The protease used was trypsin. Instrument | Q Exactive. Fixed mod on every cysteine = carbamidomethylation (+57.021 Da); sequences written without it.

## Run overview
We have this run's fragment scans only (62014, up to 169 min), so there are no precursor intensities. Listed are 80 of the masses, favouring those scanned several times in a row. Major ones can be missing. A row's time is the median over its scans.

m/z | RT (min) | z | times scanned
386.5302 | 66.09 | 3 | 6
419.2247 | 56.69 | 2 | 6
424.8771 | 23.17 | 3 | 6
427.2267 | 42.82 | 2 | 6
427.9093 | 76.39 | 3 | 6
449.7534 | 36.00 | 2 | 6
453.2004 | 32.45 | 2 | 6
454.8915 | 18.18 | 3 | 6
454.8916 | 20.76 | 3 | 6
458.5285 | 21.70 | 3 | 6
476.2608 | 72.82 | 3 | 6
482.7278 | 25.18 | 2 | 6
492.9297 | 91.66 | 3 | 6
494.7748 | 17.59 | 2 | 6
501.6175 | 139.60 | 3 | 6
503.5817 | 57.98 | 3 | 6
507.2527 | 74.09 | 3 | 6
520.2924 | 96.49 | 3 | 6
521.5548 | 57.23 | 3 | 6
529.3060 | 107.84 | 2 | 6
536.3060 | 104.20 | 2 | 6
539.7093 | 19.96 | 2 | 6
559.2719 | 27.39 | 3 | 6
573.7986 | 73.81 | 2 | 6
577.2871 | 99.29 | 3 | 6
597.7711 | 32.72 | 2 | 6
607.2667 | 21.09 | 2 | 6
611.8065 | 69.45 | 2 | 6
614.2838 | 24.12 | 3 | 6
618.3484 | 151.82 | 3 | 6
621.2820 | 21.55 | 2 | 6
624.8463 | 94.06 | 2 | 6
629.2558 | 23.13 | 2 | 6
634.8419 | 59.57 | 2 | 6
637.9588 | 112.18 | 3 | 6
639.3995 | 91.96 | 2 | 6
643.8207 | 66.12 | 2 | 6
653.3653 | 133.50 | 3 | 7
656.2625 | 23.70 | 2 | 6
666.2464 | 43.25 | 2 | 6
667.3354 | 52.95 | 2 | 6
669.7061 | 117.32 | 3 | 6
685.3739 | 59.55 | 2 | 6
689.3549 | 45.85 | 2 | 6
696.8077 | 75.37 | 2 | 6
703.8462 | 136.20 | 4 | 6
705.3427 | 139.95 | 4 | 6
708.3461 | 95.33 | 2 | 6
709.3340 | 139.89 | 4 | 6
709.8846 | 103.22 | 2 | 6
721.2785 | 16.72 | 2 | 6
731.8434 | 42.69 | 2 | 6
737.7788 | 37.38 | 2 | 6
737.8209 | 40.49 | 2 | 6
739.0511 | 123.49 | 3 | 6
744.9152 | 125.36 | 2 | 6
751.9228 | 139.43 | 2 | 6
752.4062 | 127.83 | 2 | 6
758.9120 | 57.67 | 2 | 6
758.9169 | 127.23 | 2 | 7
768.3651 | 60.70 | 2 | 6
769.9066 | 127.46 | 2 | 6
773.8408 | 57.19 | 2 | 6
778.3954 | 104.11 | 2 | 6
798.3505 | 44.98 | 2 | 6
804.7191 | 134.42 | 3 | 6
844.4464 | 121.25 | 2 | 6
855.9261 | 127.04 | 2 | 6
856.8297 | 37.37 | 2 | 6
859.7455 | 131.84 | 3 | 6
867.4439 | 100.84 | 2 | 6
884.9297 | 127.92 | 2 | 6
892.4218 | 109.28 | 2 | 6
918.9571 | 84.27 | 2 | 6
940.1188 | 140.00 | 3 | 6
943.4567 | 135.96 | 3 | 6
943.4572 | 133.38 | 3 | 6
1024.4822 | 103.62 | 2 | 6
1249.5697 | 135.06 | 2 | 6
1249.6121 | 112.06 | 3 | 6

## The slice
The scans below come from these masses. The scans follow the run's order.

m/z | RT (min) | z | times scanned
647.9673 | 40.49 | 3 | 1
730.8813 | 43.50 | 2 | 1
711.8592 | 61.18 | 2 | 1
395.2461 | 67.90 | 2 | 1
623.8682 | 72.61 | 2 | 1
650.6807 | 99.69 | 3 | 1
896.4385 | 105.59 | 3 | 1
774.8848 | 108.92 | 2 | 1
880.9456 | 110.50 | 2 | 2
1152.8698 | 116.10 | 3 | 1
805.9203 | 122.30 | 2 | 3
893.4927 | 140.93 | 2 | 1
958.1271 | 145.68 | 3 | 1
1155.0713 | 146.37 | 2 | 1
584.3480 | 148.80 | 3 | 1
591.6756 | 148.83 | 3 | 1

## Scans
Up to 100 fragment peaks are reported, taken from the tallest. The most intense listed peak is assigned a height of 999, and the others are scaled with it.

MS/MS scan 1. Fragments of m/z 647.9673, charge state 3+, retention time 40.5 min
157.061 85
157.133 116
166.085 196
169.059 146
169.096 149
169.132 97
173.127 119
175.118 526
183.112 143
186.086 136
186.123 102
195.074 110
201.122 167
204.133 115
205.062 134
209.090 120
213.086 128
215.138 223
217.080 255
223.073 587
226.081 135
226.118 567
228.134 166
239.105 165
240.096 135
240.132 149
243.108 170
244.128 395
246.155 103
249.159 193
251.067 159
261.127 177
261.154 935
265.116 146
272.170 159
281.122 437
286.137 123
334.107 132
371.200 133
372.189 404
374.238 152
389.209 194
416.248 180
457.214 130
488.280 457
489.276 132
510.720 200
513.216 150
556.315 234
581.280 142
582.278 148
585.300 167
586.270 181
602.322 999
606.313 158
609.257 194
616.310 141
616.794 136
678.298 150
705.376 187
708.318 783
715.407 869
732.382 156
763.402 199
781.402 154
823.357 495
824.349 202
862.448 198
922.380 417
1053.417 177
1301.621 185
Likeliest peptide: M[Dioxidation]STKEVDEQM[Oxidation]LNVQNK
ID confidence: 0.65
Other possibilities: M[Dioxidation]STKEVDEQM[Oxidation]INVQNK (0.25)
Fragment assignments for the leading candidate: 261.154 = y2, 389.209 = y3, 488.280 = y4, 602.322 = y5, 715.407 = y6, 862.448 = y7, 251.067 = b2, 609.257 = b5, 708.318 = b6, 823.357 = b7, 244.128 = y2-NH3, 371.200 = y3-H2O, 372.189 = y3-NH3, 585.300 = y5-NH3, 334.107 = b3-H2O, 223.073 = a2, 228.134 = LN internal, 243.108 = QN internal, 261.127 = M[Oxidation]L internal

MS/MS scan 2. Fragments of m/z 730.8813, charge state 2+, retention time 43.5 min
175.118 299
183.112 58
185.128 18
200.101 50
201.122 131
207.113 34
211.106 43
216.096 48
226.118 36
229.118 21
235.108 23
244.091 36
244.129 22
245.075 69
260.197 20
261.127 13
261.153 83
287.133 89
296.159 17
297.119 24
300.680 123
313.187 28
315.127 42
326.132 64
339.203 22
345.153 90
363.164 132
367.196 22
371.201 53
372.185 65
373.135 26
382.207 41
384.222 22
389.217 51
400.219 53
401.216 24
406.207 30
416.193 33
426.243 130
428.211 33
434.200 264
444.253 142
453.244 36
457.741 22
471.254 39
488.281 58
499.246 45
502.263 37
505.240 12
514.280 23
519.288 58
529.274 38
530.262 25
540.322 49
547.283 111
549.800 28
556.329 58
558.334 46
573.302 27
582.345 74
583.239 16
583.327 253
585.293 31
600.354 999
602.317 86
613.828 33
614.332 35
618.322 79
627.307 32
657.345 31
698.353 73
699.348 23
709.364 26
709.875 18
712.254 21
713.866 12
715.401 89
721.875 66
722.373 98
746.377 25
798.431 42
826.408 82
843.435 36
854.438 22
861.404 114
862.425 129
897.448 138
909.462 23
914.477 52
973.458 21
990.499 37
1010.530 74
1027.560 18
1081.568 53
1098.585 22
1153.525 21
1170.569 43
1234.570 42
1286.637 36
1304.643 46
Likeliest peptide: FSQALAQDPATRR
ID confidence: 0.99
Fragment assignments: 175.118 = y1, 600.354 = y5, 843.435 = y7, 914.477 = y8, 457.741 = y8++, 1027.560 = y9, 514.280 = y9++, 1098.585 = y10, 549.800 = y10++, 613.828 = y11++, 657.345 = y12++, 235.108 = b2, 363.164 = b3, 434.200 = b4, 547.283 = b5, 618.322 = b6, 746.377 = b7, 861.404 = b8, 1286.637 = b12, 582.345 = y5-H2O, 583.327 = y5-NH3, 698.353 = y6-NH3, 826.408 = y7-NH3, 897.448 = y8-NH3, 1010.530 = y9-NH3, 1081.568 = y10-NH3, 345.153 = b3-H2O, 416.193 = b4-H2O, 529.274 = b5-H2O, 530.262 = b5-NH3, 207.113 = a2, 406.207 = a4, 519.288 = a5, 721.875 = prec-H2O++, 185.128 = AL internal, 200.101 = QA internal, 216.096 = SQ internal, 244.091 = QD internal, 287.133 = SQA internal, 313.187 = QAL internal, 315.127 = AQD internal, 384.222 = QALA internal, 400.219 = SQAL internal, 426.243 = PATR internal, 428.211 = LAQD internal, 614.332 = y11++ isotope, 722.373 = prec-H2O++ isotope
Another precursor seems to contribute: EVDEQM[Oxidation]INVQNK (2+, m/z 731.84): 229.118 = b2, 261.153 = y2, 488.281 = y4, 602.317 = y5, 715.401 = y6, 990.499 = y8, 1234.570 = y10

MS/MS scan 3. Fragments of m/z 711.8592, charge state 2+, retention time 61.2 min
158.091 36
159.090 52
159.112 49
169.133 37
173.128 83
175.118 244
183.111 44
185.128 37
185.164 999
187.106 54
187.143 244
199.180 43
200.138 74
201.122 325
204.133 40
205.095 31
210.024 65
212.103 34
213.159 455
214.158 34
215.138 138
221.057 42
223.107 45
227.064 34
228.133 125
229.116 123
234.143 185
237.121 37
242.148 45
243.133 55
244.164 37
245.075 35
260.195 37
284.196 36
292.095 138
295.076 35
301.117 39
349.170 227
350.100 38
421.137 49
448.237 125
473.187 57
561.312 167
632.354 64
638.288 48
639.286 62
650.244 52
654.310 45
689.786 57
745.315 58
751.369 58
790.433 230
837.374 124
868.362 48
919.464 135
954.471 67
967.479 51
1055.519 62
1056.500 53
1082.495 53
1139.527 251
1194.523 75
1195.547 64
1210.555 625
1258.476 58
Likeliest peptide: VIAGM[Dioxidation]EGTALVDSK
ID confidence: 0.90
Fragment assignments: 234.143 = y2, 349.170 = y3, 448.237 = y4, 632.354 = y6, 790.433 = y8, 919.464 = y9, 1082.495 = y10, 1139.527 = y11, 1210.555 = y12, 213.159 = b2, 284.196 = b3, 185.164 = a2, 185.128 = IA internal, 221.057 = GM[Dioxidation] internal, 242.148 = IAG internal, 292.095 = AGM[Dioxidation] internal, 350.100 = GM[Dioxidation]E internal, 421.137 = AGM[Dioxidation]E internal

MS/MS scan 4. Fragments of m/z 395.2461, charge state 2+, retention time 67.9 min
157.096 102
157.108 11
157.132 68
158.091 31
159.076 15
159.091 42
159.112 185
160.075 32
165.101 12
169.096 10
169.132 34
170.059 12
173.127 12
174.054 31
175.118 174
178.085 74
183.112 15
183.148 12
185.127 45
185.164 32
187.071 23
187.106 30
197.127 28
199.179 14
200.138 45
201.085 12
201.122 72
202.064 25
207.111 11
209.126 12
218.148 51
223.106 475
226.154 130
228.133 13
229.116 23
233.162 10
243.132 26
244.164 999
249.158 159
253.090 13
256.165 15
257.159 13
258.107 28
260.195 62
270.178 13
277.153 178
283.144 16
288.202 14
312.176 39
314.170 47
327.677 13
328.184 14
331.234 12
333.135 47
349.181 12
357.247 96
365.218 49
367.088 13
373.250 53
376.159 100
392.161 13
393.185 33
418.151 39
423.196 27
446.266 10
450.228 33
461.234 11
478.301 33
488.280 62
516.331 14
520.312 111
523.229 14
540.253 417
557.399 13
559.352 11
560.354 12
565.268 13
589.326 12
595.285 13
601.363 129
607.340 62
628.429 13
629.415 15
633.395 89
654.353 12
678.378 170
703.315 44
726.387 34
Likeliest peptide: VGLYLPK
ID confidence: 0.20
Other possibilities: VGIYLPK (0.20)
Fragment assignments for the leading candidate: 244.164 = y2, 357.247 = y3, 520.312 = y4, 633.395 = y5, 157.096 = b2, 270.178 = b3, 226.154 = y2-H2O

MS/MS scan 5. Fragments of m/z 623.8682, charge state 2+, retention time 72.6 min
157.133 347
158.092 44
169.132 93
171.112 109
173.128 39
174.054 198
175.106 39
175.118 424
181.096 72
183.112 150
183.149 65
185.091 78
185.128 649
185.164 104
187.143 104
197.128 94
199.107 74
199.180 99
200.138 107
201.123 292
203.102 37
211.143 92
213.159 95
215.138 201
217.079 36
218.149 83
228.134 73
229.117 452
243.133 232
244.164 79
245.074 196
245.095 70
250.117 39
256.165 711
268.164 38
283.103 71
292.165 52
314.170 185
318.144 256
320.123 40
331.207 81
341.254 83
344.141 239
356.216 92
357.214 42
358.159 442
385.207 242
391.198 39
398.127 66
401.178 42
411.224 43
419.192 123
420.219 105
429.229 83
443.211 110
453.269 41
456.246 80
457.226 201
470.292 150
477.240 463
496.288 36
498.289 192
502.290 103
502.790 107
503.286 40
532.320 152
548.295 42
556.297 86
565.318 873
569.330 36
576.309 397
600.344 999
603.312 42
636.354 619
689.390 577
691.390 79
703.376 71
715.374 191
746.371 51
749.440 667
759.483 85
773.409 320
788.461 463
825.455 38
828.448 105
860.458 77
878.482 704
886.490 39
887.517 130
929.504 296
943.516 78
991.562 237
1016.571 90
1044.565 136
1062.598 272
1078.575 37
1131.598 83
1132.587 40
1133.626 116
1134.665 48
Likeliest peptide: IAALELAPHGVR
ID confidence: 0.99
Fragment assignments: 175.118 = y1, 331.207 = y3, 565.318 = y5, 636.354 = y6, 749.440 = y7, 878.482 = y8, 991.562 = y9, 496.288 = y9++, 1062.598 = y10, 185.128 = b2, 256.165 = b3, 498.289 = b5, 158.092 = y1-NH3, 548.295 = y5-NH3, 157.133 = a2, 470.292 = a5, 314.170 = ALE internal, 356.216 = LEL internal, 385.207 = AALE internal, 411.224 = ELAP internal

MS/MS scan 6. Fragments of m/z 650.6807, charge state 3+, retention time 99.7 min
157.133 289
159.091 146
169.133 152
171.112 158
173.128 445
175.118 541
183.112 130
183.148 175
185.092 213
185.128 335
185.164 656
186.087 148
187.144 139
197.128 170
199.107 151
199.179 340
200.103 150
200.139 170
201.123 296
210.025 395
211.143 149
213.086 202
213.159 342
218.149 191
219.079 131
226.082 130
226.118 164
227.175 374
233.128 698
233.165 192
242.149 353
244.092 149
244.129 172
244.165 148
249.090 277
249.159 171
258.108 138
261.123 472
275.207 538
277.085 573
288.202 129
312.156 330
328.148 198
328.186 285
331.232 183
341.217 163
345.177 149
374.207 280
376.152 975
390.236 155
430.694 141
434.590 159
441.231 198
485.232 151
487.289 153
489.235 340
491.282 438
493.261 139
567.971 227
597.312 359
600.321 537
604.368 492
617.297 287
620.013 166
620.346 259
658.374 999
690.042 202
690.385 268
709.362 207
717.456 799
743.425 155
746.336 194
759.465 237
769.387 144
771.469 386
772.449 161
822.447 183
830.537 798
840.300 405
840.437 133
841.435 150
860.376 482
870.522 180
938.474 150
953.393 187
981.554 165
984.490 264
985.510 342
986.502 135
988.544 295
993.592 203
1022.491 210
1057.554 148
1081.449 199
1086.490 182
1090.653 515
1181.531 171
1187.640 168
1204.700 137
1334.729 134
Likeliest peptide: M[Oxidation]EVLQENPYILITDKK
ID confidence: 0.99
Fragment assignments: 275.207 = y2, 390.236 = y3, 491.282 = y4, 604.368 = y5, 717.456 = y6, 830.537 = y7, 993.592 = y8, 1090.653 = y9, 1204.700 = y10, 277.085 = b2, 376.152 = b3, 489.235 = b4, 617.297 = b5, 746.336 = b6, 860.376 = b7, 658.374 = y11-H2O++, 213.086 = b2-CH4SO, 312.156 = b3-CH4SO, 249.090 = a2, 341.217 = VLQ internal, 345.177 = TDK internal, 374.207 = PYI internal, 485.232 = LQEN internal, 487.289 = PYIL internal

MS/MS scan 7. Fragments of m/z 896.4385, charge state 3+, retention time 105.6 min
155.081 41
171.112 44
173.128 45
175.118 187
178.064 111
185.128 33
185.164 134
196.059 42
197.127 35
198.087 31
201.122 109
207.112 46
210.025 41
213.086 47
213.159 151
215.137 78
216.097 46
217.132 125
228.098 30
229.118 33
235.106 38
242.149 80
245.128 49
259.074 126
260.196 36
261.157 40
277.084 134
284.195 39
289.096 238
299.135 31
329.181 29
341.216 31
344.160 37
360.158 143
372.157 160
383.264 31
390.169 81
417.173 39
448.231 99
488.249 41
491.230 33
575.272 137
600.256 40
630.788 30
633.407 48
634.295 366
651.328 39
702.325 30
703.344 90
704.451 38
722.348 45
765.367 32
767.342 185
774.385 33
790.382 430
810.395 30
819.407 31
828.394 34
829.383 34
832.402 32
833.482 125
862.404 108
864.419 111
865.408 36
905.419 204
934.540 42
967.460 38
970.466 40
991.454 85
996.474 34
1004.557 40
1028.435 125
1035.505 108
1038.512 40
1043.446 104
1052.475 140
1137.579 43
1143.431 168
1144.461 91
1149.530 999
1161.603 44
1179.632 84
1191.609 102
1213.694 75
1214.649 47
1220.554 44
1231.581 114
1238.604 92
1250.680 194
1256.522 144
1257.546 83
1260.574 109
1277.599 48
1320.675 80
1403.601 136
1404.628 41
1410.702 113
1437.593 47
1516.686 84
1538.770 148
Likeliest peptide: VLALVHAETSTGACQPFDGVGELCR
ID confidence: 0.99
Fragment assignments: 175.118 = y1, 448.231 = y3, 634.295 = y5, 790.382 = y7, 905.419 = y8, 1052.475 = y9, 1149.530 = y10, 575.272 = y10++, 1277.599 = y11, 213.159 = b2, 284.195 = b3, 633.407 = b6, 704.451 = b7, 833.482 = b8, 934.540 = b9, 1179.632 = b12, 1250.680 = b13, 1410.702 = b14, 1538.770 = b15, 1260.574 = y11-NH3, 630.788 = y11-NH3++, 1161.603 = b12-H2O, 185.164 = a2, 185.128 = LA internal, 217.132 = PF-CO internal, 245.128 = PF internal, 289.096 = CQ internal, 417.173 = PFDG internal

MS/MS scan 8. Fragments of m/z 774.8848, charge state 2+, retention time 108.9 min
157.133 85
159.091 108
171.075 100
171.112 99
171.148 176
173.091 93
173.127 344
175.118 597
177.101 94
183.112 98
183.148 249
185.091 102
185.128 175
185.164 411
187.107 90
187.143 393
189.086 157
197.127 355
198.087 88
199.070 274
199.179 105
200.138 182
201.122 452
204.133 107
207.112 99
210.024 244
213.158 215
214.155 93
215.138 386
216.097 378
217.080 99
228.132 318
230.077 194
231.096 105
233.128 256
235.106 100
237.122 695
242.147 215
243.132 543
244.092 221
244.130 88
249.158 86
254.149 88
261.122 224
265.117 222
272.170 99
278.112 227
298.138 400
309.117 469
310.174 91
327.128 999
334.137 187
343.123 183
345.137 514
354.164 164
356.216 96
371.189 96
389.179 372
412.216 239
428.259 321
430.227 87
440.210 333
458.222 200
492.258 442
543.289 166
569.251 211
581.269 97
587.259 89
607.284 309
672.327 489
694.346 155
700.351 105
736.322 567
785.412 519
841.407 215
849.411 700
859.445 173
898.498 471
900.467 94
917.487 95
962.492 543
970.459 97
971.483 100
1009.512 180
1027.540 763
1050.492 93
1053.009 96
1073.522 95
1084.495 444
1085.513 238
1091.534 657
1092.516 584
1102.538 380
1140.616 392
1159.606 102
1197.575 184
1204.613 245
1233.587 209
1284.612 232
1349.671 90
Likeliest peptide: ESQIELIEDGLM[Oxidation]R
ID confidence: 0.99
Fragment assignments: 175.118 = y1, 492.258 = y4, 607.284 = y5, 736.322 = y6, 849.411 = y7, 962.492 = y8, 1091.534 = y9, 1204.613 = y10, 217.080 = b2, 345.137 = b3, 458.222 = b4, 587.259 = b5, 700.351 = b6, 428.259 = y4-CH4SO, 543.289 = y5-CH4SO, 672.327 = y6-CH4SO, 785.412 = y7-CH4SO, 898.498 = y8-CH4SO, 1027.540 = y9-CH4SO, 1073.522 = y9-H2O, 1140.616 = y10-CH4SO, 199.070 = b2-H2O, 327.128 = b3-H2O, 440.210 = b4-H2O, 569.251 = b5-H2O, 189.086 = a2, 430.227 = a4, 356.216 = IEL internal, 371.189 = QIE internal

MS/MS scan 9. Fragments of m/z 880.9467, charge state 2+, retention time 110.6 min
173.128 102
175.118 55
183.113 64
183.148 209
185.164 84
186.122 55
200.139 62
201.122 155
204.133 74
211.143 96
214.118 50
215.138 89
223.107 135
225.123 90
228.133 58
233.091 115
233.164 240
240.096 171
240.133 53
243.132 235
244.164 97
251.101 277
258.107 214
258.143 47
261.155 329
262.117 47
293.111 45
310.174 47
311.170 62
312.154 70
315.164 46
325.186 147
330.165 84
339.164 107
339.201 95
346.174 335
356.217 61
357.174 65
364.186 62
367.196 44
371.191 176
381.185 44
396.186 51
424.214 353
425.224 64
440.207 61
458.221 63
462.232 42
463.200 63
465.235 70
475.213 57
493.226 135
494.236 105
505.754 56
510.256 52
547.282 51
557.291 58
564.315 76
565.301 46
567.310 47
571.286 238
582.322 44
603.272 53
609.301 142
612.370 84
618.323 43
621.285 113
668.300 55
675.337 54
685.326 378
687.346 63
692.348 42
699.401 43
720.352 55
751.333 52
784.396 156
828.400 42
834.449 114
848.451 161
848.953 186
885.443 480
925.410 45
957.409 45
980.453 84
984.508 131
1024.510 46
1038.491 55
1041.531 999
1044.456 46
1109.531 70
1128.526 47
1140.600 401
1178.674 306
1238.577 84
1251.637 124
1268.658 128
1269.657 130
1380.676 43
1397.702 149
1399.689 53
Likeliest peptide: YSIEQVGVTVNFYGGK
ID confidence: 0.99
Fragment assignments: 204.133 = y2, 261.155 = y3, 424.214 = y4, 571.286 = y5, 685.326 = y6, 784.396 = y7, 885.443 = y8, 984.508 = y9, 1041.531 = y10, 1140.600 = y11, 1268.658 = y12, 1397.702 = y13, 251.101 = b2, 364.186 = b3, 493.226 = b4, 621.285 = b5, 720.352 = b6, 186.122 = y2-H2O, 668.300 = y6-NH3, 1024.510 = y10-NH3, 1251.637 = y12-NH3, 1380.676 = y13-NH3, 233.091 = b2-H2O, 346.174 = b3-H2O, 475.213 = b4-H2O, 603.272 = b5-H2O, 223.107 = a2, 465.235 = a4, 173.128 = SI-CO internal, 183.113 = SI-H2O internal, 200.139 = QV-CO internal, 201.122 = SI internal, 214.118 = VN internal, 215.138 = IE-CO internal, 225.123 = IE-H2O internal, 228.133 = QV internal, 240.096 = EQ-H2O internal, 240.133 = GVT-H2O internal, 243.132 = IE internal, 258.107 = EQ internal, 258.143 = GVT internal, 262.117 = NF internal, 312.154 = SIE-H2O internal, 315.164 = TVN internal, 330.165 = SIE internal, 339.164 = EQV-H2O internal, 357.174 = EQV internal, 371.191 = IEQ internal, 458.221 = SIEQ internal, 462.232 = TVNF internal, 1269.657 = y12 isotope

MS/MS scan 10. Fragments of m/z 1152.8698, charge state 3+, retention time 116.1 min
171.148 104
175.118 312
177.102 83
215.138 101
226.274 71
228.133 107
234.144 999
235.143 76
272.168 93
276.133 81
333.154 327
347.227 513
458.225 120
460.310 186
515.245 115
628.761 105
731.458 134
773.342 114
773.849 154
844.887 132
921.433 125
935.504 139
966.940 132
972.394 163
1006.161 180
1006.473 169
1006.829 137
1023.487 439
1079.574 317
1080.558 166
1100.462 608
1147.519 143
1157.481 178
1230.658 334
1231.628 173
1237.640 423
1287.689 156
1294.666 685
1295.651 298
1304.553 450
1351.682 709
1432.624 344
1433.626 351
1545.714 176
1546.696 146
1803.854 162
Likeliest peptide: KEAENSDCLQGFQVCHSLGGGTGSGM[Oxidation]GTLLISK selected as M+2
ID confidence: 0.35
Other possibilities: KEAEN[Deamidated]SDCLQGFQVCHSLGGGTGSGM[Oxidation]GTLLISK selected as M+1 (0.30); KEAENSDCLQGFQ[Deamidated]VCHSLGGGTGSGM[Oxidation]GTLLISK selected as M+1 (0.15); KEAENSDCLQ[Deamidated]GFQVCHSLGGGTGSGM[Oxidation]GTLLISK selected as M+1 (0.10)
Fragment assignments for the leading candidate: 234.144 = y2, 347.227 = y3, 460.310 = y4, 731.458 = y7, 1079.574 = y11, 1237.640 = y13, 1294.666 = y14, 1351.682 = y15, 458.225 = b4, 1230.658 = y14-CH4SO, 1287.689 = y15-CH4SO, 1157.481 = b10-H2O, 1100.462 = b20-H2O++, 215.138 = TL internal, 228.133 = QV internal, 276.133 = FQ internal, 333.154 = QGF internal

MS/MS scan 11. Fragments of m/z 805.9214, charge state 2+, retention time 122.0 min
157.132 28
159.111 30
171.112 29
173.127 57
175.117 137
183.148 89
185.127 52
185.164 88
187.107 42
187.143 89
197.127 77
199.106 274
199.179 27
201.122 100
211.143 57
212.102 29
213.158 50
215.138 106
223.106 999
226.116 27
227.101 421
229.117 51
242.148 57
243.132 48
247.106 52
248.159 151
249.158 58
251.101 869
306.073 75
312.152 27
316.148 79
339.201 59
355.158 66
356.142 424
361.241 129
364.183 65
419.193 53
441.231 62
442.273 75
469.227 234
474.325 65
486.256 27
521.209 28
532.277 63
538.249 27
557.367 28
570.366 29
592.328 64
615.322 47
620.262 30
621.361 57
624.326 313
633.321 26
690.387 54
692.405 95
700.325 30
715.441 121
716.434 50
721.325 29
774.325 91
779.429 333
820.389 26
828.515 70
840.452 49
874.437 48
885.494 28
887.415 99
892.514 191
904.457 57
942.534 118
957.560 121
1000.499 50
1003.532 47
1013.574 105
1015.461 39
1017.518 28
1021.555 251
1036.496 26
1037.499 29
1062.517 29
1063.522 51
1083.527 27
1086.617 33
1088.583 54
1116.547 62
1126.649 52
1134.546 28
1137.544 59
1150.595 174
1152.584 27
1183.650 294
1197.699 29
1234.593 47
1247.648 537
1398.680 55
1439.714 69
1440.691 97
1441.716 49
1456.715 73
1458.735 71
Likeliest peptide: VIYTALEVLSGECR selected as M+1
ID confidence: 0.45
Fragment assignments: 175.117 = y1, 521.209 = y4, 721.325 = y6, 820.389 = y7, 1062.517 = y9, 1234.593 = y11, 213.158 = b2, 185.164 = a2, 1063.522 = y9 isotope

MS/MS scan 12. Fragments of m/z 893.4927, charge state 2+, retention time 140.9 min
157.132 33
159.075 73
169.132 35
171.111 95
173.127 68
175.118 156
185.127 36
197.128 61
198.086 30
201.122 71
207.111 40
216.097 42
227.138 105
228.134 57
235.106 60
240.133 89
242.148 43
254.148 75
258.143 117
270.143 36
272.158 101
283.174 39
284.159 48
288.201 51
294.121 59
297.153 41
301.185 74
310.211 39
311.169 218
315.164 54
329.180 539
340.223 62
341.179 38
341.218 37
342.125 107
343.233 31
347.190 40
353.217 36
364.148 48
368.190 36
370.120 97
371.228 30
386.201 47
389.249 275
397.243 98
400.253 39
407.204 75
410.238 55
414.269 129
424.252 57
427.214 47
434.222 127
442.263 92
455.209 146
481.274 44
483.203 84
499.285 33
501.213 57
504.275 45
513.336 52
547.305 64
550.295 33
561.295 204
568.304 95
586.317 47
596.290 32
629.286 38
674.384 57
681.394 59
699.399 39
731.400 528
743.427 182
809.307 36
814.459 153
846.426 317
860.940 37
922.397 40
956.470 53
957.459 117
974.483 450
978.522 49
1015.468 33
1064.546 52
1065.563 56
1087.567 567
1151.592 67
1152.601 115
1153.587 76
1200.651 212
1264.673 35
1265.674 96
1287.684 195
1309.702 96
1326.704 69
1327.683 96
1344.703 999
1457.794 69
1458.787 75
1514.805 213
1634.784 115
Likeliest peptide: SAIGIGSLLQDGLGDTIR
ID confidence: 0.99
Fragment assignments: 175.118 = y1, 288.201 = y2, 389.249 = y3, 504.275 = y4, 561.295 = y5, 674.384 = y6, 731.400 = y7, 846.426 = y8, 974.483 = y9, 1087.567 = y10, 1200.651 = y11, 1287.684 = y12, 1344.703 = y13, 1457.794 = y14, 1514.805 = y15, 159.075 = b2, 272.158 = b3, 329.180 = b4, 442.263 = b5, 499.285 = b6, 586.317 = b7, 699.399 = b8, 956.470 = y9-H2O, 957.459 = y9-NH3, 1326.704 = y13-H2O, 1327.683 = y13-NH3, 254.148 = b3-H2O, 311.169 = b4-H2O, 424.252 = b5-H2O, 481.274 = b6-H2O, 568.304 = b7-H2O, 681.394 = b8-H2O, 1264.673 = b14-H2O, 1265.674 = b14-NH3, 301.185 = a4, 414.269 = a5, 157.132 = AI-CO internal, 171.111 = IG internal, 173.127 = SL-CO internal, 185.127 = AI internal, 201.122 = SL internal, 228.134 = GIG internal, 240.133 = IGS-H2O internal, 242.148 = LQ internal, 258.143 = IGS internal, 315.164 = GIGS internal, 341.218 = IGIG internal, 371.228 = IGSL internal, 1458.787 = y14 isotope

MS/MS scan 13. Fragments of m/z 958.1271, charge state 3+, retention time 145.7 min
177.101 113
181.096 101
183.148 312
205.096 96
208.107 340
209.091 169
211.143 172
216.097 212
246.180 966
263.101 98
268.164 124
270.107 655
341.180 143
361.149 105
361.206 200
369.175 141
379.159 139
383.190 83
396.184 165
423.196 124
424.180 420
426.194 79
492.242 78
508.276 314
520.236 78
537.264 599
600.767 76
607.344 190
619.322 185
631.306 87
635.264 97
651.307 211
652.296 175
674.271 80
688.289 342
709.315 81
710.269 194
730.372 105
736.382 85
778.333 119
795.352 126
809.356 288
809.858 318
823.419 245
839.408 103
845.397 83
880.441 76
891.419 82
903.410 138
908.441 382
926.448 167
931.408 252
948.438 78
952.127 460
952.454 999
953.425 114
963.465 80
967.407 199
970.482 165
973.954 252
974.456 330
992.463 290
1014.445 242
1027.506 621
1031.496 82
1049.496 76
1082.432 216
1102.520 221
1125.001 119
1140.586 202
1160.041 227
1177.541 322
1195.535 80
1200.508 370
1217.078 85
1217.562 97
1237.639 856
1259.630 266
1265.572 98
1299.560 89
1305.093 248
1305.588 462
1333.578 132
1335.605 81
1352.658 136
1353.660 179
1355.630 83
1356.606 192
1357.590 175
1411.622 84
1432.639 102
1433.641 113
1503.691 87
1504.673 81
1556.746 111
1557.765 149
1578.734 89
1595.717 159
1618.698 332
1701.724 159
Likeliest peptide: QPTNLDGSLPGDVGFDPLGFSEVFDVK with a sodium ion in place of a proton (+21.982 Da); the site is not settled
ID confidence: 0.90
Fragment assignments: 246.180 = y2, 361.206 = y3, 508.276 = y4, 607.344 = y5, 736.382 = y6, 823.419 = y7, 970.482 = y8, 1027.506 = y9, 1140.586 = y10, 1237.639 = y11, 619.322 = y11++, 1578.734 = y14, 839.408 = y15++, 973.954 = y18++, 1102.520 = y21++, 1160.041 = y22++, 926.448 = b9, 1503.691 = y13-H2O, 208.107 = b2-H2O, 209.091 = b2-NH3, 423.196 = b4-H2O, 424.180 = b4-NH3, 537.264 = b5-NH3, 651.307 = b6-H2O, 709.315 = b7-NH3, 795.352 = b8-H2O, 908.441 = b9-H2O, 1177.541 = b12-H2O, 1618.698 = b16-NH3, 952.454 = prec-NH3+++, 177.101 = GF-CO internal, 183.148 = LP-CO internal, 205.096 = GF internal, 211.143 = LP internal, 216.097 = TN internal, 263.101 = FD internal, 268.164 = LPG internal, 270.107 = PGD internal, 369.175 = PGDV internal, 383.190 = LPGD internal, 426.194 = PGDVG internal, 631.306 = PLGFSE internal, 974.456 = y18++ isotope

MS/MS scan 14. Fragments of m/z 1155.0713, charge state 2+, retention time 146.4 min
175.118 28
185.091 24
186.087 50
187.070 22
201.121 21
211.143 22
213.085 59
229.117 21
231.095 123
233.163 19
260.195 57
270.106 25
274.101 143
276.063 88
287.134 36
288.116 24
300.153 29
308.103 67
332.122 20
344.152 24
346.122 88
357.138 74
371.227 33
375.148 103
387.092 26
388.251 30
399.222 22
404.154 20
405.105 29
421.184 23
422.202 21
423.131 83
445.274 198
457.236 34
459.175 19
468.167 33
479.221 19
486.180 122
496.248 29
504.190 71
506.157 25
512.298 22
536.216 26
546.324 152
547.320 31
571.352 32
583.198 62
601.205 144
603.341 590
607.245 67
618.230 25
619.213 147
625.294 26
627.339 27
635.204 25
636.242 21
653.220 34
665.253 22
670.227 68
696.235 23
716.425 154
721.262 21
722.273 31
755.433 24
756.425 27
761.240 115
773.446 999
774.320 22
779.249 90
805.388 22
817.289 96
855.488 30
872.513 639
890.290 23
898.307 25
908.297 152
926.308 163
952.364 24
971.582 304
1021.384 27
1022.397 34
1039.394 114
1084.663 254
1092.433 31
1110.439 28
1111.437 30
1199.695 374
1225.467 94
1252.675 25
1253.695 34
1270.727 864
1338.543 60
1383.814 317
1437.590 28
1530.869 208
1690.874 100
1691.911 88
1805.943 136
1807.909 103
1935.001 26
Likeliest peptide: SGETEDCFIADLVVGLGTGQIK
ID confidence: 0.99
Fragment assignments: 260.195 = y2, 388.251 = y3, 445.274 = y4, 546.324 = y5, 603.341 = y6, 716.425 = y7, 773.446 = y8, 872.513 = y9, 971.582 = y10, 1084.663 = y11, 1199.695 = y12, 1270.727 = y13, 1383.814 = y14, 1530.869 = y15, 1805.943 = y17, 274.101 = b3, 375.148 = b4, 504.190 = b5, 619.213 = b6, 779.249 = b7, 926.308 = b8, 1039.394 = b9, 1110.439 = b10, 1225.467 = b11, 1338.543 = b12, 371.227 = y3-NH3, 755.433 = y8-H2O, 756.425 = y8-NH3, 855.488 = y9-NH3, 1253.695 = y13-NH3, 357.138 = b4-H2O, 486.180 = b5-H2O, 601.205 = b6-H2O, 761.240 = b7-H2O, 908.297 = b8-H2O, 1021.384 = b9-H2O, 1092.433 = b10-H2O, 186.087 = GQ internal, 187.070 = GE internal, 201.121 = DL-CO internal, 213.085 = ET-H2O internal, 229.117 = DL internal, 231.095 = ET internal, 270.106 = GET-H2O internal, 276.063 = DC internal, 287.134 = TGQ internal, 288.116 = GET internal, 300.153 = IAD internal, 308.103 = CF internal, 344.152 = GTGQ internal, 346.122 = TED internal, 387.092 = EDC-H2O internal, 399.222 = ADLV internal, 405.105 = EDC internal, 421.184 = CFI internal, 423.131 = DCF internal, 536.216 = DCFI internal, 1111.437 = b10 isotope

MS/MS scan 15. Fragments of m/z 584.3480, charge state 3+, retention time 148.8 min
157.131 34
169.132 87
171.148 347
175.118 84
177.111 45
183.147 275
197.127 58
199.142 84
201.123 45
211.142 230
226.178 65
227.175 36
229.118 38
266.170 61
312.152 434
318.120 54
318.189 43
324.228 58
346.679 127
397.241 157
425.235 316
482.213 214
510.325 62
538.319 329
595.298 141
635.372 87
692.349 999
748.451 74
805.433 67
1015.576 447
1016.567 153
Likeliest peptide: VVPVDLLPLIPLFCR
ID confidence: 0.99
Fragment assignments: 175.118 = y1, 482.213 = y3, 595.298 = y4, 692.349 = y5, 346.679 = y5++, 805.433 = y6, 1015.576 = y8, 199.142 = b2, 318.120 = y2-NH3, 171.148 = a2, 169.132 = VP-CO internal, 183.147 = LP-CO internal, 197.127 = VP internal, 201.123 = DL-CO internal, 211.142 = LP internal, 227.175 = LL internal, 229.118 = DL internal, 312.152 = PVD internal, 324.228 = LLP internal, 425.235 = PVDL internal, 538.319 = PVDLL internal, 635.372 = PVDLLP internal

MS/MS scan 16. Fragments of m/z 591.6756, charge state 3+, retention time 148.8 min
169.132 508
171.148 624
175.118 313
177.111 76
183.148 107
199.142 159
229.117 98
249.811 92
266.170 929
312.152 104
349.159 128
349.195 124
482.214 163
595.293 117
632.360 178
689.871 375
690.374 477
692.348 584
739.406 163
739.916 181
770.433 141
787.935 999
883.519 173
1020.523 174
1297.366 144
Compared with scan 15, the neutral mass is about 21.98 Da heavier. Shared peaks include that scan's b2, y1, y3, y4 and y5.
Likeliest peptide: VVPVDLLPLIPLFCR + a sodium ion in place of a proton (+21.982 Da) (site open)
ID confidence: 0.90
Fragment assignments: 175.118 = y1, 482.214 = y3, 595.293 = y4, 692.348 = y5, 689.871 = y11++, 739.406 = y12++, 787.935 = y13++, 199.142 = b2, 171.148 = a2, 690.374 = y11++ isotope

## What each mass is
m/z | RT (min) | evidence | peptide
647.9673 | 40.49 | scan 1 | M[Dioxidation]STKEVDEQM[Oxidation]LNVQNK (I or L uncertain)
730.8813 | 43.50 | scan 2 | FSQALAQDPATRR
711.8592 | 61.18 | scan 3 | VIAGM[Dioxidation]EGTALVDSK
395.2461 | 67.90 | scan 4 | VGLYLPK (only a guess)
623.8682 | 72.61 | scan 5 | IAALELAPHGVR
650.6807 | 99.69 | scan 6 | M[Oxidation]EVLQENPYILITDKK
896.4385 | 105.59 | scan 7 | VLALVHAETSTGACQPFDGVGELCR
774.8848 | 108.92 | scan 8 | ESQIELIEDGLM[Oxidation]R
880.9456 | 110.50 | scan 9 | YSIEQVGVTVNFYGGK
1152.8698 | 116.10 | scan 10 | KEAENSDCLQGFQVCHSLGGGTGSGM[Oxidation]GTLLISK selected as M+2 (uncertain)
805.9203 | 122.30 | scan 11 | VIYTALEVLSGECR selected as M+1 (only a guess)
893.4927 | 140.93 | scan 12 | SAIGIGSLLQDGLGDTIR
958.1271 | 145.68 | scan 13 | QPTNLDGSLPGDVGFDPLGFSEVFDVK plus a sodium ion in place of a proton (+21.982 Da), site not determined
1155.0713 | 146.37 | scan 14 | SGETEDCFIADLVVGLGTGQIK
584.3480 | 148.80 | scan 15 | VVPVDLLPLIPLFCR
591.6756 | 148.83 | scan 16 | VVPVDLLPLIPLFCR, carrying a sodium ion in place of a proton (+21.982 Da) at an undetermined site